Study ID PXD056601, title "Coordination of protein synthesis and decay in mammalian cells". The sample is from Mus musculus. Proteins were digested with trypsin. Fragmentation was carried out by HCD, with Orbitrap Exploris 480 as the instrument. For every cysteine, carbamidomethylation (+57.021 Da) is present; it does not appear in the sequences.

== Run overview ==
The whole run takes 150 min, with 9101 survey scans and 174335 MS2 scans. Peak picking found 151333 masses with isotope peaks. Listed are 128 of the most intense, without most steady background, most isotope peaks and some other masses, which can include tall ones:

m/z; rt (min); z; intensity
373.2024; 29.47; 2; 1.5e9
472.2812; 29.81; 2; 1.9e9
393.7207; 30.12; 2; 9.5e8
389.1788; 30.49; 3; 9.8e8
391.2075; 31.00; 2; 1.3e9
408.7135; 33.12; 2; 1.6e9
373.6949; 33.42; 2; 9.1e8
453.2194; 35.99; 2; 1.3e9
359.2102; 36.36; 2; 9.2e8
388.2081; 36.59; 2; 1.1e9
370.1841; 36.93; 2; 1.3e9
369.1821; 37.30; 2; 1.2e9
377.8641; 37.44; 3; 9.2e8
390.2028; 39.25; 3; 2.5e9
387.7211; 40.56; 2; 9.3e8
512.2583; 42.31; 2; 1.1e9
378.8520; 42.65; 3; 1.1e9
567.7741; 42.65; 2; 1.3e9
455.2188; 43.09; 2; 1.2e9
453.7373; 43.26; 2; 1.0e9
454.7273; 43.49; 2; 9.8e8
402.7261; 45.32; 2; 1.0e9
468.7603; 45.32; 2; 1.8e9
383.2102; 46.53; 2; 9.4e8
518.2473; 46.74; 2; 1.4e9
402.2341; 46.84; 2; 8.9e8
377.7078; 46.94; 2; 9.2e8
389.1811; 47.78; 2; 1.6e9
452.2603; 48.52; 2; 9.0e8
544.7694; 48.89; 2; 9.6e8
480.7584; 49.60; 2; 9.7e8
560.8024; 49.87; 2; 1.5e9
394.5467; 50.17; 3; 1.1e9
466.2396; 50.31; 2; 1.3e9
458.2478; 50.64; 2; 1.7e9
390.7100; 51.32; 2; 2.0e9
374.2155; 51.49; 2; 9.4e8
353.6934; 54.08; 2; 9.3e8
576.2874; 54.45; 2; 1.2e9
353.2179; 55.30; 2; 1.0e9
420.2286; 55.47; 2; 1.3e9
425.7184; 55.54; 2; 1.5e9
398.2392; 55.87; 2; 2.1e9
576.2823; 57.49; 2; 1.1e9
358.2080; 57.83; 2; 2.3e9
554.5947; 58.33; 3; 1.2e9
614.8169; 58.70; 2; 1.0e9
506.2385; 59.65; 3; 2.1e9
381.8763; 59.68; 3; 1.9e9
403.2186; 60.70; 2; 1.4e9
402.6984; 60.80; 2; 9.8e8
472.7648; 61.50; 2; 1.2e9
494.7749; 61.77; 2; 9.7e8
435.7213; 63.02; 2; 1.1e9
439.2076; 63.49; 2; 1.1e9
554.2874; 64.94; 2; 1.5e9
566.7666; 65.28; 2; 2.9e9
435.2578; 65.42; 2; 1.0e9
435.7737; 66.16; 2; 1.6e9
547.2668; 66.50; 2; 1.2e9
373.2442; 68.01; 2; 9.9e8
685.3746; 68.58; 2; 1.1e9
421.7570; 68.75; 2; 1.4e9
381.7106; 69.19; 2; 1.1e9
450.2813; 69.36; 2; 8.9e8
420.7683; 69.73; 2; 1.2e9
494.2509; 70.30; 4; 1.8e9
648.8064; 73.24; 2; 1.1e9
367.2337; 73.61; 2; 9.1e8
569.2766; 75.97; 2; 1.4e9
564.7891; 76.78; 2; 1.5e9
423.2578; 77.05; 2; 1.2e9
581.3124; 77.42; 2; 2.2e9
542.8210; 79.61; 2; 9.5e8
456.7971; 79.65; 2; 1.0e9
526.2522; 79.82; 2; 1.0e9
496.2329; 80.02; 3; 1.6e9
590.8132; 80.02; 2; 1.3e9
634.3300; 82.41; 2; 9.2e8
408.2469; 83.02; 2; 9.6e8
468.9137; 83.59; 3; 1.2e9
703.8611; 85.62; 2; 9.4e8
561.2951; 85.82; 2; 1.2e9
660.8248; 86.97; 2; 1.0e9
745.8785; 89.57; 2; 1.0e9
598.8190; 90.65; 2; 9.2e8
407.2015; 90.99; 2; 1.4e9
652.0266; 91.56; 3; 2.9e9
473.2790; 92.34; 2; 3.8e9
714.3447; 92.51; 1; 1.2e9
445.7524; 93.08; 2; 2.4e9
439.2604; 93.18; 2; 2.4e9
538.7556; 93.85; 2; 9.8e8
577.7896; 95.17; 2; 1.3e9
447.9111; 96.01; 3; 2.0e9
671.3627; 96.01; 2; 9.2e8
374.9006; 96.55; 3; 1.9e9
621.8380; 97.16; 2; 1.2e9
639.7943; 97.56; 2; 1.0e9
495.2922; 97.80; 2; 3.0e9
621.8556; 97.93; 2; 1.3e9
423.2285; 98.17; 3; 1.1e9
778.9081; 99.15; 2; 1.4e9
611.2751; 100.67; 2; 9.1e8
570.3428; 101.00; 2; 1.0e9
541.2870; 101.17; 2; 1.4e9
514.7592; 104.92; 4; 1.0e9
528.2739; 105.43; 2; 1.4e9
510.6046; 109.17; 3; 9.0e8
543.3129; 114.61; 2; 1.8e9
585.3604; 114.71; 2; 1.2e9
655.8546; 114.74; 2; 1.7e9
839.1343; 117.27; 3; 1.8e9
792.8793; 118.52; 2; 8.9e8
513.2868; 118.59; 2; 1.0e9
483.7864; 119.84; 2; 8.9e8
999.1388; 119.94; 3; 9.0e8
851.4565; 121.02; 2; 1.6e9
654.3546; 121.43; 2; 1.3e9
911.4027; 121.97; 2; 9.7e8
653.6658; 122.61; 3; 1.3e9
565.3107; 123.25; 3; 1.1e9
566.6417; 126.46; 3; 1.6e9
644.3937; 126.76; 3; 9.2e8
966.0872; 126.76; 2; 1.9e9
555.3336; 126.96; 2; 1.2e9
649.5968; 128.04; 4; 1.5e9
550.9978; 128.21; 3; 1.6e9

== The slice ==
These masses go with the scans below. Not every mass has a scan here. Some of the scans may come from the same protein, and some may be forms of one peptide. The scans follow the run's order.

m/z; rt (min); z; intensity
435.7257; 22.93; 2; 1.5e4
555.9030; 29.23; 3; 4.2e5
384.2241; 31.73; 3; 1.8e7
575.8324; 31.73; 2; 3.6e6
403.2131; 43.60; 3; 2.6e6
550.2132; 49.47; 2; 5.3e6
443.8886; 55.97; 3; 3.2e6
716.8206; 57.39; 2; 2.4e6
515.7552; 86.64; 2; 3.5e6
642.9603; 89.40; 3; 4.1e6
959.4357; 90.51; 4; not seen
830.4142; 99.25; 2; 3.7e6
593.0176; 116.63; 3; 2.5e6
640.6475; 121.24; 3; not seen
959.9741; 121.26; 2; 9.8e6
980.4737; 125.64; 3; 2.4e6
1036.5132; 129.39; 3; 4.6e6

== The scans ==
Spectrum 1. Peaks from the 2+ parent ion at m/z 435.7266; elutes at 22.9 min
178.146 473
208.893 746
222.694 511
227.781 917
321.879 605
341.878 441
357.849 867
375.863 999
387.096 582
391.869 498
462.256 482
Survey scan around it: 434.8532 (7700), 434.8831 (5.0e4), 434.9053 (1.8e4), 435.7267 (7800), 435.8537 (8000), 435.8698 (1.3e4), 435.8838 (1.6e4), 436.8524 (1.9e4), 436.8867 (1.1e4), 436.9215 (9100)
Best match: DHRLSDK
How sure: tentative
Matched peaks: 462.256 [y4]

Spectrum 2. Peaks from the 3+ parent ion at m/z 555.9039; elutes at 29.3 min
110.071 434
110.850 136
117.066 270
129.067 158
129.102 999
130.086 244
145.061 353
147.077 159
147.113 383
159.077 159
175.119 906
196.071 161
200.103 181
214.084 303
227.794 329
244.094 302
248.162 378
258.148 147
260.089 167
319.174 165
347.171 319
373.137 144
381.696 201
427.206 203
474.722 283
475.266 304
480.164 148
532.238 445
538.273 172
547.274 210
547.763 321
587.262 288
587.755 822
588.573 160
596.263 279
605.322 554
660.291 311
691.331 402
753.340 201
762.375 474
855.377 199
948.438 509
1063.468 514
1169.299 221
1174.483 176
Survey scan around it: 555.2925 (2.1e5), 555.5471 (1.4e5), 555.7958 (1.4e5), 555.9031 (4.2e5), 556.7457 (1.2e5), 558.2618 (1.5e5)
Best match: GSSN[Deamidated]GAQDGEASEKGDR
How sure: good
Matched peaks: 175.119 [y1 +R], 347.171 [y3 +GD], 475.266 [y4 +K], 691.331 [y6 +SE], 762.375 [y7 +A], 381.696 [y7++], 948.438 [y9 +GE], 474.722 [y9++], 1063.468 [y10 +D], 532.238 [y10++], 596.263 [y11++ +Q], 660.291 [y13++ +GA], 145.061 [b2 +GS], 1174.483 [y11-NH3], 587.262 [y11-H2O++], 587.755 [y11-NH3++], 214.084 [b3-H2O], 117.066 [a2], 129.067 [internal-GA], 159.077 [internal-AS], 200.103 [internal-AQ], 244.094 [internal-QD], 260.089 [internal-SN[Deamidated]G], 373.137 [internal-DGEA]

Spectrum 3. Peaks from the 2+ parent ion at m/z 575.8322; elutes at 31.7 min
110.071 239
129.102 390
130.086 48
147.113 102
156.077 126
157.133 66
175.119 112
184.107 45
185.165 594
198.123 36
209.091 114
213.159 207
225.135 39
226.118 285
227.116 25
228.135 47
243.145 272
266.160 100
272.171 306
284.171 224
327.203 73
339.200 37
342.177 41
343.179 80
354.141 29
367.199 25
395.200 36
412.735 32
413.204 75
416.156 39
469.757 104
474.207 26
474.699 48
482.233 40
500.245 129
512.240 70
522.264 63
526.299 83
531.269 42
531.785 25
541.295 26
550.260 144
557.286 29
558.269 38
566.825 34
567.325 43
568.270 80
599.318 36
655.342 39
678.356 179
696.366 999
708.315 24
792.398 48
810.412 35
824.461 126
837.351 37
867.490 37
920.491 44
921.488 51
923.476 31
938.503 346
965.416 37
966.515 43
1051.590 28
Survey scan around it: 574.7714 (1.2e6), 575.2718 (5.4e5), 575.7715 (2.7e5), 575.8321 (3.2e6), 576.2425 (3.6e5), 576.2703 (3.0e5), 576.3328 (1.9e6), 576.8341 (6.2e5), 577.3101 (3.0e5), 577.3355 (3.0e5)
Best match: VINKPVSEHK
How sure: firm
Matched peaks: 147.113 [y1 +K], 284.171 [y2 +H], 500.245 [y4 +SE], 599.318 [y5 +V], 696.366 [y6 +P], 824.461 [y7 +K], 412.735 [y7++], 938.503 [y8 +N], 469.757 [y8++], 1051.590 [y9 +I], 526.299 [y9++], 213.159 [b2 +VI], 327.203 [b3 +N], 867.490 [b8], 129.102 [y1-H2O], 130.086 [y1-NH3], 266.160 [y2-H2O], 395.200 [y3-H2O], 482.233 [y4-H2O], 678.356 [y6-H2O], 920.491 [y8-H2O], 185.165 [a2], 566.825 [prec-H2O++], 228.135 [internal-IN], 243.145 [internal-NK], 354.141 [internal-SEH], 413.204 [internal-PVSE], 550.260 [internal-PVSEH], 110.071 [H immonium], 567.325 [prec-H2O++ iso1], 921.488 [y8-H2O iso1]

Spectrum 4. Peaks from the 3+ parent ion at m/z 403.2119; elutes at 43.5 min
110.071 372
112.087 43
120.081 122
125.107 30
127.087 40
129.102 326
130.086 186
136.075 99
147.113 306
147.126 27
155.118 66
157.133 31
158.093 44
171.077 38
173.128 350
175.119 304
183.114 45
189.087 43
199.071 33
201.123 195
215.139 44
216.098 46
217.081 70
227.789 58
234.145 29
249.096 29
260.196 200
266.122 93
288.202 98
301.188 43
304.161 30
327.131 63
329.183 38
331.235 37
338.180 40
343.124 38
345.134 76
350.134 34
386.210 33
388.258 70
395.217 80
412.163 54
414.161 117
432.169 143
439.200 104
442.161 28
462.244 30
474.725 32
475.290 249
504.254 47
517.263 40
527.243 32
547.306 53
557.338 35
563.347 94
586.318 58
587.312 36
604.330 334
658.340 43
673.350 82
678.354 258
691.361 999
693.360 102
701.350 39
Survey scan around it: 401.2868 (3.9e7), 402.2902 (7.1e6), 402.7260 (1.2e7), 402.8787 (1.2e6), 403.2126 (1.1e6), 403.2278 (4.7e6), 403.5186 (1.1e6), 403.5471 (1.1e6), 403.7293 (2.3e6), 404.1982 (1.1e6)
Best match: HQPVHYDAIK
How sure: good
Matched peaks: 147.113 [y1 +K], 260.196 [y2 +I], 331.235 [y3 +A], 266.122 [b2 +HQ], 462.244 [b4 +PV], 439.200 [b7++ +HYD], 474.725 [b8++ +A], 129.102 [y1-H2O], 130.086 [y1-NH3], 249.096 [b2-NH3], 350.134 [internal-YDA], 110.071 [H immonium], 136.075 [Y immonium]

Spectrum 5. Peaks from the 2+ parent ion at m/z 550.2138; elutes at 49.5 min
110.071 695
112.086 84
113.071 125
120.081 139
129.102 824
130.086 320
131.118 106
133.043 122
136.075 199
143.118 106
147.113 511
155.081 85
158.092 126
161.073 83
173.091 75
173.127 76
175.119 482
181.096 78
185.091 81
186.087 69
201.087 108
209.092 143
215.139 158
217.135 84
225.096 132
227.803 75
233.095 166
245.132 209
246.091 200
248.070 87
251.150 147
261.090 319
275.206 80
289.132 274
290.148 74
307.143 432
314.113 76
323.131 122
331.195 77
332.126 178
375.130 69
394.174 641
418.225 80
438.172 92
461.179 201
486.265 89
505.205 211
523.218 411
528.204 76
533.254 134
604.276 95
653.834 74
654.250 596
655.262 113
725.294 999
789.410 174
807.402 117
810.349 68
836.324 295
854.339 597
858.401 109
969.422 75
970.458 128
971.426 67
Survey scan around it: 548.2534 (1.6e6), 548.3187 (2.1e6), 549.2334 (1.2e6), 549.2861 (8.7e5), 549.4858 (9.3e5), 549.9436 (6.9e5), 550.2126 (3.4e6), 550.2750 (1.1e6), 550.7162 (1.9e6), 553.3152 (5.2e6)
Best match: GGMEAMESCK
How sure: firm
Matched peaks: 147.113 [y1 +K], 307.143 [y2 +C], 394.174 [y3 +S], 523.218 [y4 +E], 654.250 [y5 +M], 725.294 [y6 +A], 854.339 [y7 +E], 246.091 [b3 +GGM], 375.130 [b4 +E], 129.102 [y1-H2O], 130.086 [y1-NH3], 289.132 [y2-H2O], 505.205 [y4-H2O], 836.324 [y7-H2O], 173.091 [internal-EA-CO], 201.087 [internal-EA], 233.095 [internal-ME-CO], 248.070 [internal-SC], 261.090 [internal-ME], 332.126 [internal-MEA], 133.043 [C(cam) immonium]

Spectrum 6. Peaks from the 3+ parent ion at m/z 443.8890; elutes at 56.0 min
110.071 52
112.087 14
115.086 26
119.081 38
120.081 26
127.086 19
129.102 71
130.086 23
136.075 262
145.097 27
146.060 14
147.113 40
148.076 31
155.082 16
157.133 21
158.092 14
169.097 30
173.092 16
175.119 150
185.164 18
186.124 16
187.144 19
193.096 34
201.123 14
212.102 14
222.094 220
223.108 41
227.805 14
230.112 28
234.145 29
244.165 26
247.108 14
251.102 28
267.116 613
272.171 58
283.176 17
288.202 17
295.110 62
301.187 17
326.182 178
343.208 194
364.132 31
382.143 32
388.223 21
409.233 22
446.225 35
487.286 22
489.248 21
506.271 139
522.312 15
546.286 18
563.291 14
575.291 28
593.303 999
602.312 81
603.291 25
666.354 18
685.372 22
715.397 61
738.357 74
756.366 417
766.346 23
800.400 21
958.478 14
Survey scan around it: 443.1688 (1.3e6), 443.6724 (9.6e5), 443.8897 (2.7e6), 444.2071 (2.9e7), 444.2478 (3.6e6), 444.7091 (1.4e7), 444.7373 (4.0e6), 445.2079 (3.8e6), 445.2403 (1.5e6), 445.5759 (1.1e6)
Best match: TQAASADYLHPR
How sure: good
Matched peaks: 175.119 [y1 +R], 272.171 [y2 +P], 409.233 [y3 +H], 522.312 [y4 +L], 685.372 [y5 +Y], 800.400 [y6 +D], 958.478 [y8 +SA], 230.112 [b2 +TQ], 158.092 [y1-NH3], 212.102 [b2-H2O], 110.071 [H immonium], 112.087 [R-NH3 immonium], 136.075 [Y immonium]
Likely interfering peptide: ATIDVSGPK (2+, m/z 444.24): 147.113 [y1], 173.092 [b2], 244.165 [y2], 301.187 [y3], 487.286 [y5], 602.312 [y6], 715.397 [y7]

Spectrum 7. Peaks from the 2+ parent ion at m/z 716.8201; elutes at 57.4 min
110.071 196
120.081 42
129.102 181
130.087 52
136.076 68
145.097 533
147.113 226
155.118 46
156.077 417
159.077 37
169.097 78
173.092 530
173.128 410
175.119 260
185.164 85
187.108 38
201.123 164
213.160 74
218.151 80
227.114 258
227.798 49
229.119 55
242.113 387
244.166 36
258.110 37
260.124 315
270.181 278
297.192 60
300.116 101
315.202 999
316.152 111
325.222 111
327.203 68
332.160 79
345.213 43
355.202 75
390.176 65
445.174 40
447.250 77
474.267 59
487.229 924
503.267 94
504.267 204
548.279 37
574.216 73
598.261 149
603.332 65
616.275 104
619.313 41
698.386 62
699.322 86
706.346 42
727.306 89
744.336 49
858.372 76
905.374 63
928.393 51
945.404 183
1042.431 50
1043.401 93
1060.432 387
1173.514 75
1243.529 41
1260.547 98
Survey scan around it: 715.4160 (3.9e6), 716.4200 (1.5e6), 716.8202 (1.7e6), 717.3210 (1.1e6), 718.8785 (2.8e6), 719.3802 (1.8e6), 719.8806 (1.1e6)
Best match: TASIDSNQEPYAH
How sure: firm
Matched peaks: 156.077 [y1 +H], 227.114 [y2 +A], 390.176 [y3 +Y], 487.229 [y4 +P], 616.275 [y5 +E], 744.336 [y6 +Q], 858.372 [y7 +N], 945.404 [y8 +S], 1060.432 [y9 +D], 1173.514 [y10 +I], 1260.547 [y11 +S], 173.092 [b2 +TA], 260.124 [b3 +S], 598.261 [y5-H2O], 727.306 [y6-NH3], 1043.401 [y9-NH3], 1243.529 [y11-NH3], 242.113 [b3-H2O], 928.393 [b9-H2O], 145.097 [a2], 159.077 [internal-AS], 173.128 [internal-SI-CO], 201.123 [internal-SI], 229.119 [internal-ID], 258.110 [internal-QE], 316.152 [internal-SID], 332.160 [internal-PYA], 110.071 [H immonium], 136.076 [Y immonium]

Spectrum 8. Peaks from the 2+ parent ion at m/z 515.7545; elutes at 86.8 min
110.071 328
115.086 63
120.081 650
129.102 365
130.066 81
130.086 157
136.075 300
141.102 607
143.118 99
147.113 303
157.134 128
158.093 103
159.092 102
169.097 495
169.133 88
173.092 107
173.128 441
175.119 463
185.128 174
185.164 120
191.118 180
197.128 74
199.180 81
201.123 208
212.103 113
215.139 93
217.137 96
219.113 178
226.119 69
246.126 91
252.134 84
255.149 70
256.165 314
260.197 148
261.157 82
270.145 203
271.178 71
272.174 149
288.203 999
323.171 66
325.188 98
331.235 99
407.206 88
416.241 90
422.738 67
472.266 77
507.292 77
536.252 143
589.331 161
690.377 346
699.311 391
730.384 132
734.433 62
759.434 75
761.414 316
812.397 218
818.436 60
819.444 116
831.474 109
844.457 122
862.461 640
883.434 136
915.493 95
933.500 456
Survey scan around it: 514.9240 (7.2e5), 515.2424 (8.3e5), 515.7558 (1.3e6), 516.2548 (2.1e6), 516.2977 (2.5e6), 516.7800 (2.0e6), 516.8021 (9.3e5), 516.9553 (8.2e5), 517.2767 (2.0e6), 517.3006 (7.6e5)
Best match: FAIYETMR
How sure: firm
Matched peaks: 175.119 [y1 +R], 407.206 [y3 +TM], 536.252 [y4 +E], 699.311 [y5 +Y], 812.397 [y6 +I], 883.434 [y7 +A], 219.113 [b2 +FA], 158.093 [y1-NH3], 191.118 [a2], 120.081 [F immonium], 136.075 [Y immonium]

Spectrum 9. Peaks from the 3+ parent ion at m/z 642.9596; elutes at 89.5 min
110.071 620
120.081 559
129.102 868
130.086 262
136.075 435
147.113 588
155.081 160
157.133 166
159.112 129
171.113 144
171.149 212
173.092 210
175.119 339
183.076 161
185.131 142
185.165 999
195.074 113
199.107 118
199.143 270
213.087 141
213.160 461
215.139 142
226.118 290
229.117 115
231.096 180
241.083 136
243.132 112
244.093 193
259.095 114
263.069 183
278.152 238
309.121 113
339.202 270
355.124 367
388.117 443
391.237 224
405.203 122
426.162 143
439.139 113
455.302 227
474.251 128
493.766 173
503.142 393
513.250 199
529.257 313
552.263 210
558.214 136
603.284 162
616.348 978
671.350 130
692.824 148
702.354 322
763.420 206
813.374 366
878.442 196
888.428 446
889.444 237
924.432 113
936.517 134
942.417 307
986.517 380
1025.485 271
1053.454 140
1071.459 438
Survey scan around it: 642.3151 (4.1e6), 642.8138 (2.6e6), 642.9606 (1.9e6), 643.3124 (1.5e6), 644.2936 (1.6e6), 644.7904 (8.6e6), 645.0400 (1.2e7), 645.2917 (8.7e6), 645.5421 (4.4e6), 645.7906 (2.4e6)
Best match: EAGDAVVEMHWVEGQNR
How sure: good
Matched peaks: 175.119 [y1 +R], 603.284 [y5], 702.354 [y6 +V], 888.428 [y7 +W], 1025.485 [y8 +H], 513.250 [y8++], 692.824 [y11++ +VEM], 183.076 [b2-H2O], 355.124 [b4-H2O], 426.162 [b5-H2O], 173.092 [a2], 244.093 [internal-AGD], 110.071 [H immonium]

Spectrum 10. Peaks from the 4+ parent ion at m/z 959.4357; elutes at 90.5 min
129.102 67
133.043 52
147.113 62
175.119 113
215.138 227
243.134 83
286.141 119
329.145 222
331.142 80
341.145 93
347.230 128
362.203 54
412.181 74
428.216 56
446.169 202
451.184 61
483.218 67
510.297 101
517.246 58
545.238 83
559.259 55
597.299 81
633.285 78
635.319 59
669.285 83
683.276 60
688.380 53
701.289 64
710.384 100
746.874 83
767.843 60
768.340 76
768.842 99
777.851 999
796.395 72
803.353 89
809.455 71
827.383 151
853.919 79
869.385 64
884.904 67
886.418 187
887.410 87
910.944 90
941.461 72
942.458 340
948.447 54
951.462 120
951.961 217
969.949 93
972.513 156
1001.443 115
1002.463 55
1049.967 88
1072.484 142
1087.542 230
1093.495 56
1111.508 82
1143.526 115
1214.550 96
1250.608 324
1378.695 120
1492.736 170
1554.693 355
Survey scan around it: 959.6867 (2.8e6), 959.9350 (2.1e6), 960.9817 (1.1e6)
Best match: ELSSGQDVAHSPQESALCGLDVPGGEAAADGGHCLSQK
How sure: good
Matched peaks: 147.113 [y1 +K], 362.203 [y3 +SQ], 635.319 [y5 +CL], 886.418 [y8 +GGH], 1001.443 [y9 +D], 1072.484 [y10 +A], 1143.526 [y11 +A], 1214.550 [y12 +A], 1554.693 [y16], 777.851 [y16++], 827.383 [y17++ +V], 884.904 [y18++ +D], 969.949 [y20++ +GL], 1049.967 [y21++ +C], 243.134 [b2 +EL], 887.410 [b9], 1111.508 [b11 +HS], 129.102 [y1-H2O], 768.842 [y16-H2O++], 1093.495 [b11-H2O], 767.843 [b15-H2O++], 768.340 [b15-NH3++], 803.353 [b16-H2O++], 215.138 [a2], 286.141 [internal-DVA], 329.145 [internal-GEAA], 331.142 [internal-LCG], 341.145 [internal-PGGE], 412.181 [internal-PGGEA], 446.169 [internal-CGLD], 483.218 [internal-PGGEAA], 133.043 [C(cam) immonium]

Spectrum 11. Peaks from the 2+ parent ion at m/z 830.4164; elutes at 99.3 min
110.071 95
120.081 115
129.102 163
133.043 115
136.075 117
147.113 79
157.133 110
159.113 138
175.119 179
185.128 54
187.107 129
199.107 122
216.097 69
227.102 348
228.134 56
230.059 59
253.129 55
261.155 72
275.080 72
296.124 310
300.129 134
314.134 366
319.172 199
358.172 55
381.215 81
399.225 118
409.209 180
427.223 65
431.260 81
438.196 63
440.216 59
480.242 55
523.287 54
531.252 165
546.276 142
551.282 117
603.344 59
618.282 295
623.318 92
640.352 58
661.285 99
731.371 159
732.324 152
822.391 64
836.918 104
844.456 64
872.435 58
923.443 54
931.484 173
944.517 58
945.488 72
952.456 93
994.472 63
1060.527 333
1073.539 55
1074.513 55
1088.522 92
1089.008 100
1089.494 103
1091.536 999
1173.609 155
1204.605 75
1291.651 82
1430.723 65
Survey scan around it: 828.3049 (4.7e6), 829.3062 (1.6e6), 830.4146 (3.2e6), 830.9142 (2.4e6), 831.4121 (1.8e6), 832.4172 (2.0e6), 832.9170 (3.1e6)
Best match: AAPESIPATFEDAVNK
How sure: firm
Matched peaks: 147.113 [y1 +K], 261.155 [y2 +N], 431.260 [y4 +AV], 822.391 [y7 +FED], 923.443 [y8 +T], 994.472 [y9 +A], 1091.536 [y10 +P], 546.276 [y10++], 1204.605 [y11 +I], 1291.651 [y12 +S], 129.102 [y1-H2O], 1073.539 [y10-H2O], 1074.513 [y10-NH3], 438.196 [b5-H2O], 551.282 [b6-H2O], 296.124 [internal-PES-H2O], 314.134 [internal-PES], 661.285 [internal-PATFED], 120.081 [F immonium]

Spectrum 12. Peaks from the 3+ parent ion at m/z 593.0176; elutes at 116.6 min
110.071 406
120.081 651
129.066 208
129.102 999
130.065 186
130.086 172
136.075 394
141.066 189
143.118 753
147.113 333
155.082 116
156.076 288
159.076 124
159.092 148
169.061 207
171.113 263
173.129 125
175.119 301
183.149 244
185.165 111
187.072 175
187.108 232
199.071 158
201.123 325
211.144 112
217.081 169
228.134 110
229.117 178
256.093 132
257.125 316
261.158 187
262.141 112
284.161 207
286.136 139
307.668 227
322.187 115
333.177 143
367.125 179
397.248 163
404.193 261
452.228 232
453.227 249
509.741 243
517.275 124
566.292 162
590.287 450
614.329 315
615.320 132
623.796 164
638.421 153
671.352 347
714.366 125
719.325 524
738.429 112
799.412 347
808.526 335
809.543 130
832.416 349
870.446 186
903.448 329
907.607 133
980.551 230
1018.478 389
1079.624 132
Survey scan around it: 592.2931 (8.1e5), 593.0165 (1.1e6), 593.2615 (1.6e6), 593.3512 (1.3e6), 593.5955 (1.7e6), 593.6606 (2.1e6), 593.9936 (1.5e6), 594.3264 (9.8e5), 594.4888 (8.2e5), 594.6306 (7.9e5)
Best match: LKPSVIIGVAGAGPLFTH
How sure: firm
Matched peaks: 156.076 [y1 +H], 257.125 [y2 +T], 129.066 [y2++], 404.193 [y3 +F], 517.275 [y4 +L], 614.329 [y5 +P], 307.668 [y5++], 671.352 [y6 +G], 799.412 [y8 +GA], 870.446 [y9 +A], 638.421 [b6], 808.526 [b8 +IG], 907.607 [b9 +V], 228.134 [internal-GVA], 284.161 [internal-PSV], 110.071 [H immonium], 120.081 [F immonium]

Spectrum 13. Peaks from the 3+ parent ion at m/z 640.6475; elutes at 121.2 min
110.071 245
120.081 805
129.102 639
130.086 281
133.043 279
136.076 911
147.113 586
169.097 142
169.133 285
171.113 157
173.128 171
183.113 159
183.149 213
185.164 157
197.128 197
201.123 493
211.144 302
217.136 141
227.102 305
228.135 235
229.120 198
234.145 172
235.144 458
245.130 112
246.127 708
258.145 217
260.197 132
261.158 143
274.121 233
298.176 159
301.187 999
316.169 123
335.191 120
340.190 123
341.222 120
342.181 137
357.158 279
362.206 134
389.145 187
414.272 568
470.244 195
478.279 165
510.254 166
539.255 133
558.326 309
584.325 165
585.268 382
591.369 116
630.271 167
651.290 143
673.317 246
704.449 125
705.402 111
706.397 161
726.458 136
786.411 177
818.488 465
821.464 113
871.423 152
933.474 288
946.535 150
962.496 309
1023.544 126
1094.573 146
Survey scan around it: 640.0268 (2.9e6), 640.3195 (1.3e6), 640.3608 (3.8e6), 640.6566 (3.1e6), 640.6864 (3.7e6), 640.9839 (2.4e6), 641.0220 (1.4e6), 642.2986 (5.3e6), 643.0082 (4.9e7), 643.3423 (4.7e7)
Best match: CLPVCIDVGTDNMALLK at M+1
How sure: fair
Also possible: CLPVCIDVGTDN[Deamidated]MALLK (speculative)
The extra dalton could be deamidation or an isotope peak.
Matched peaks for the first candidate: 147.113 [y1 +K], 260.197 [y2 +L], 962.496 [y9], 274.121 [b2 +CL], 470.244 [b4 +PV], 630.271 [b5 +C], 129.102 [y1-H2O], 130.086 [y1-NH3], 558.326 [y5-NH3], 786.411 [y7-H2O], 133.043 [a1], 246.127 [a2], 258.145 [internal-VGT], 316.169 [internal-MAL], 357.158 [internal-PVC], 585.268 [internal-PVCID]

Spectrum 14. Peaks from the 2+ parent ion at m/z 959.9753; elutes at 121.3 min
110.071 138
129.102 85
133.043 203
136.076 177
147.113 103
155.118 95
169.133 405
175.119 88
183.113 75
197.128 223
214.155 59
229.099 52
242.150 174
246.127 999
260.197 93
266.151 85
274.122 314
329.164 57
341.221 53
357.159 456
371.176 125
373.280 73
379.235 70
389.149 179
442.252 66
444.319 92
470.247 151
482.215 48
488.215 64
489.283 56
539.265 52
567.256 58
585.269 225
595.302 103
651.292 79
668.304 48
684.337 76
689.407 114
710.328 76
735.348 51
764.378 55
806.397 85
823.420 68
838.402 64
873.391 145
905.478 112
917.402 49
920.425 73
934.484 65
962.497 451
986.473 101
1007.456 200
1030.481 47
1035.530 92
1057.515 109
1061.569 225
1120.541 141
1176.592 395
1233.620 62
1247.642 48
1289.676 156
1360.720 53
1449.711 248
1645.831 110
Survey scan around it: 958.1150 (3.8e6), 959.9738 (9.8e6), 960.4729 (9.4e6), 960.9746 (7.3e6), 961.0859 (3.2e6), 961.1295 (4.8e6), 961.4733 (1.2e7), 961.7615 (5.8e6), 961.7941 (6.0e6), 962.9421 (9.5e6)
Best match: CLPVCIDVGTDNMALLK
How sure: firm
Matched peaks: 147.113 [y1 +K], 260.197 [y2 +L], 373.280 [y3 +L], 444.319 [y4 +A], 689.407 [y6 +NM], 905.478 [y8 +TD], 962.497 [y9 +G], 1061.569 [y10 +V], 1176.592 [y11 +D], 1289.676 [y12 +I], 1449.711 [y13 +C], 1645.831 [y15 +PV], 823.420 [y15++], 274.122 [b2 +CL], 371.176 [b3 +P], 470.247 [b4 +V], 129.102 [y1-H2O], 133.043 [a1], 246.127 [a2], 442.252 [a4], 169.133 [internal-PV-CO], 197.128 [internal-PV], 357.159 [internal-PVC], 389.149 [internal-CID], 488.215 [internal-VCID], 585.269 [internal-PVCID], 684.337 [internal-PVCIDV]
Likely interfering peptide: LQVELDSVTGLLSQSDSK (2+, m/z 960.01): 242.150 [b2], 341.221 [b3], 651.292 [y6], 764.378 [y7], 934.484 [y9], 1035.530 [y10]

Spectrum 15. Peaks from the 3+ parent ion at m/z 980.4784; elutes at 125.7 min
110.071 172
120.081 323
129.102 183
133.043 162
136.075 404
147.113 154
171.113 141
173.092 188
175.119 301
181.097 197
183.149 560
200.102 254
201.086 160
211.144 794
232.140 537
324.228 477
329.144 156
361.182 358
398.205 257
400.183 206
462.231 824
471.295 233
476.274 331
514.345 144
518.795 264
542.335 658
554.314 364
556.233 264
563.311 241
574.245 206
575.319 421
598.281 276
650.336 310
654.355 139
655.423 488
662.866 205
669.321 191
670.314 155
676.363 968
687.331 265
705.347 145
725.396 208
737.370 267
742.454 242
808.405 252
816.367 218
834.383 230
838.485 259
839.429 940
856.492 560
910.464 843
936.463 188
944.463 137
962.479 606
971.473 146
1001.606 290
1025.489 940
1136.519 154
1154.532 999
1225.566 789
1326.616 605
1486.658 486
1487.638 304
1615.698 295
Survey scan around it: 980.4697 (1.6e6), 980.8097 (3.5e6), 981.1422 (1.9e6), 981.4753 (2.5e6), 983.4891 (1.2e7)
Best match: PIIFALSNPTAQAECTAEDAYTLTEGR
How sure: firm
Matched peaks: 175.119 [y1 +R], 232.140 [y2 +G], 361.182 [y3 +E], 181.097 [y3++], 462.231 [y4 +T], 575.319 [y5 +L], 676.363 [y6 +T], 839.429 [y7 +Y], 910.464 [y8 +A], 1025.489 [y9 +D], 1154.532 [y10 +E], 1225.566 [y11 +A], 1326.616 [y12 +T], 1486.658 [y13 +C], 1615.698 [y14 +E], 211.144 [b2 +PI], 324.228 [b3 +I], 471.295 [b4 +F], 542.335 [b5 +A], 655.423 [b6 +L], 742.454 [b7 +S], 856.492 [b8 +N], 1136.519 [y10-H2O], 838.485 [b8-H2O], 183.149 [a2], 173.092 [internal-TA], 200.102 [internal-AQ], 201.086 [internal-AE], 329.144 [internal-QAE], 398.205 [internal-PTAQ], 400.183 [internal-SNPT], 598.281 [internal-PTAQAE], 120.081 [F immonium], 133.043 [C(cam) immonium], 136.075 [Y immonium]

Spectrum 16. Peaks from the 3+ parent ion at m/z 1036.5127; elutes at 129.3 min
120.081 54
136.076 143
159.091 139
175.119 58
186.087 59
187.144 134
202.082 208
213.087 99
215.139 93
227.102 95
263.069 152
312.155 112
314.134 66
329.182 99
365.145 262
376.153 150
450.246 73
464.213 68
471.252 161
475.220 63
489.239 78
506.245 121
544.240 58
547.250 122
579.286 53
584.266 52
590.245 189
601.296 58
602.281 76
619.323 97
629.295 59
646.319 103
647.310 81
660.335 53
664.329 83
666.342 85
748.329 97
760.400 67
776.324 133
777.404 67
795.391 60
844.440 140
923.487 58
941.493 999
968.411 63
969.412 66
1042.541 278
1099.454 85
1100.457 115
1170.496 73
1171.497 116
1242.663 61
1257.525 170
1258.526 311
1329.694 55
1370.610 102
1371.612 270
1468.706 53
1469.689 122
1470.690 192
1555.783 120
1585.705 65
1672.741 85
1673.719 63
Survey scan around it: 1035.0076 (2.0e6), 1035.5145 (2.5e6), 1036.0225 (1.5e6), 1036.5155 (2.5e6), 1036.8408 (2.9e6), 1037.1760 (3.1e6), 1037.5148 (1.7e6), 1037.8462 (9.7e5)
Best match: SNYVSLLPDVYDWPESSLTPPQITEEK
How sure: firm
Matched peaks: 506.245 [y4], 619.323 [y5 +I], 844.440 [y7 +PQ], 941.493 [y8 +P], 471.252 [y8++], 1042.541 [y9 +T], 1242.663 [y11 +SL], 1329.694 [y12 +S], 1555.783 [y14 +PE], 202.082 [b2 +SN], 365.145 [b3 +Y], 464.213 [b4 +V], 664.329 [b6 +SL], 923.487 [y8-H2O], 646.319 [b6-H2O], 187.144 [internal-LT-CO], 213.087 [internal-PD], 215.139 [internal-LT], 227.102 [internal-PE], 312.155 [internal-PDV], 314.134 [internal-PES], 475.220 [internal-PDVY], 590.245 [internal-PDVYD], 666.342 [internal-PPQITE], 776.324 [internal-PDVYDW], 136.076 [Y immonium], 159.091 [W immonium]

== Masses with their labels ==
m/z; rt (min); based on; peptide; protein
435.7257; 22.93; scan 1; DHRLSDK (uncertain); Eif4enif1, if the peptide is right
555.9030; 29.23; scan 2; GSSN[Deamidated]GAQDGEASEKGDR; Mettl16
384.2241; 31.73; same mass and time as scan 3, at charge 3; VINKPVSEHK; Me2
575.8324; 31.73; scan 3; VINKPVSEHK; Me2
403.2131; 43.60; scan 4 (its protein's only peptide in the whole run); HQPVHYDAIK; Dus4l (rests on one peptide)
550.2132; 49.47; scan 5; GGMEAMESCK; Mettl16
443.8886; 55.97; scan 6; TQAASADYLHPR; Eif4enif1
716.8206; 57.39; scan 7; TASIDSNQEPYAH; Me2
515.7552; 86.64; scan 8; FAIYETMR; Slc25a10
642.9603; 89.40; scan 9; EAGDAVVEMHWVEGQNR; Mettl16
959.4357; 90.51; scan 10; ELSSGQDVAHSPQESALCGLDVPGGEAAADGGHCLSQK; Mettl16
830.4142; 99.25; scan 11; AAPESIPATFEDAVNK; Me2
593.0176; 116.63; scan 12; LKPSVIIGVAGAGPLFTH; Me2
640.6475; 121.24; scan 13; CLPVCIDVGTDNMALLK at M+1 (uncertain); Me2, if the peptide is right
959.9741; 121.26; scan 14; CLPVCIDVGTDNMALLK; Me2
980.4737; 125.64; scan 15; PIIFALSNPTAQAECTAEDAYTLTEGR; Me2
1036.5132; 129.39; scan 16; SNYVSLLPDVYDWPESSLTPPQITEEK; Me2

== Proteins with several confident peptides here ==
- Scans 2, 5, 9 and 10: 4 peptides of RNA N(6)-adenosine-methyltransferase METTL16 (Mettl16, Q9CQG2). These scans cover residues 415-452, 472-498 and 517-533 of its 553 residues.
- Scans 3, 7, 11, 12, 14, 15 and 16: 7 peptides of NAD-dependent malic enzyme, mitochondrial (Me2, Q99KE1). These scans cover residues 198-214, 297-306, 355-401, 414-440 and 560-586 of its 589 residues. Scan 13 may belong here too.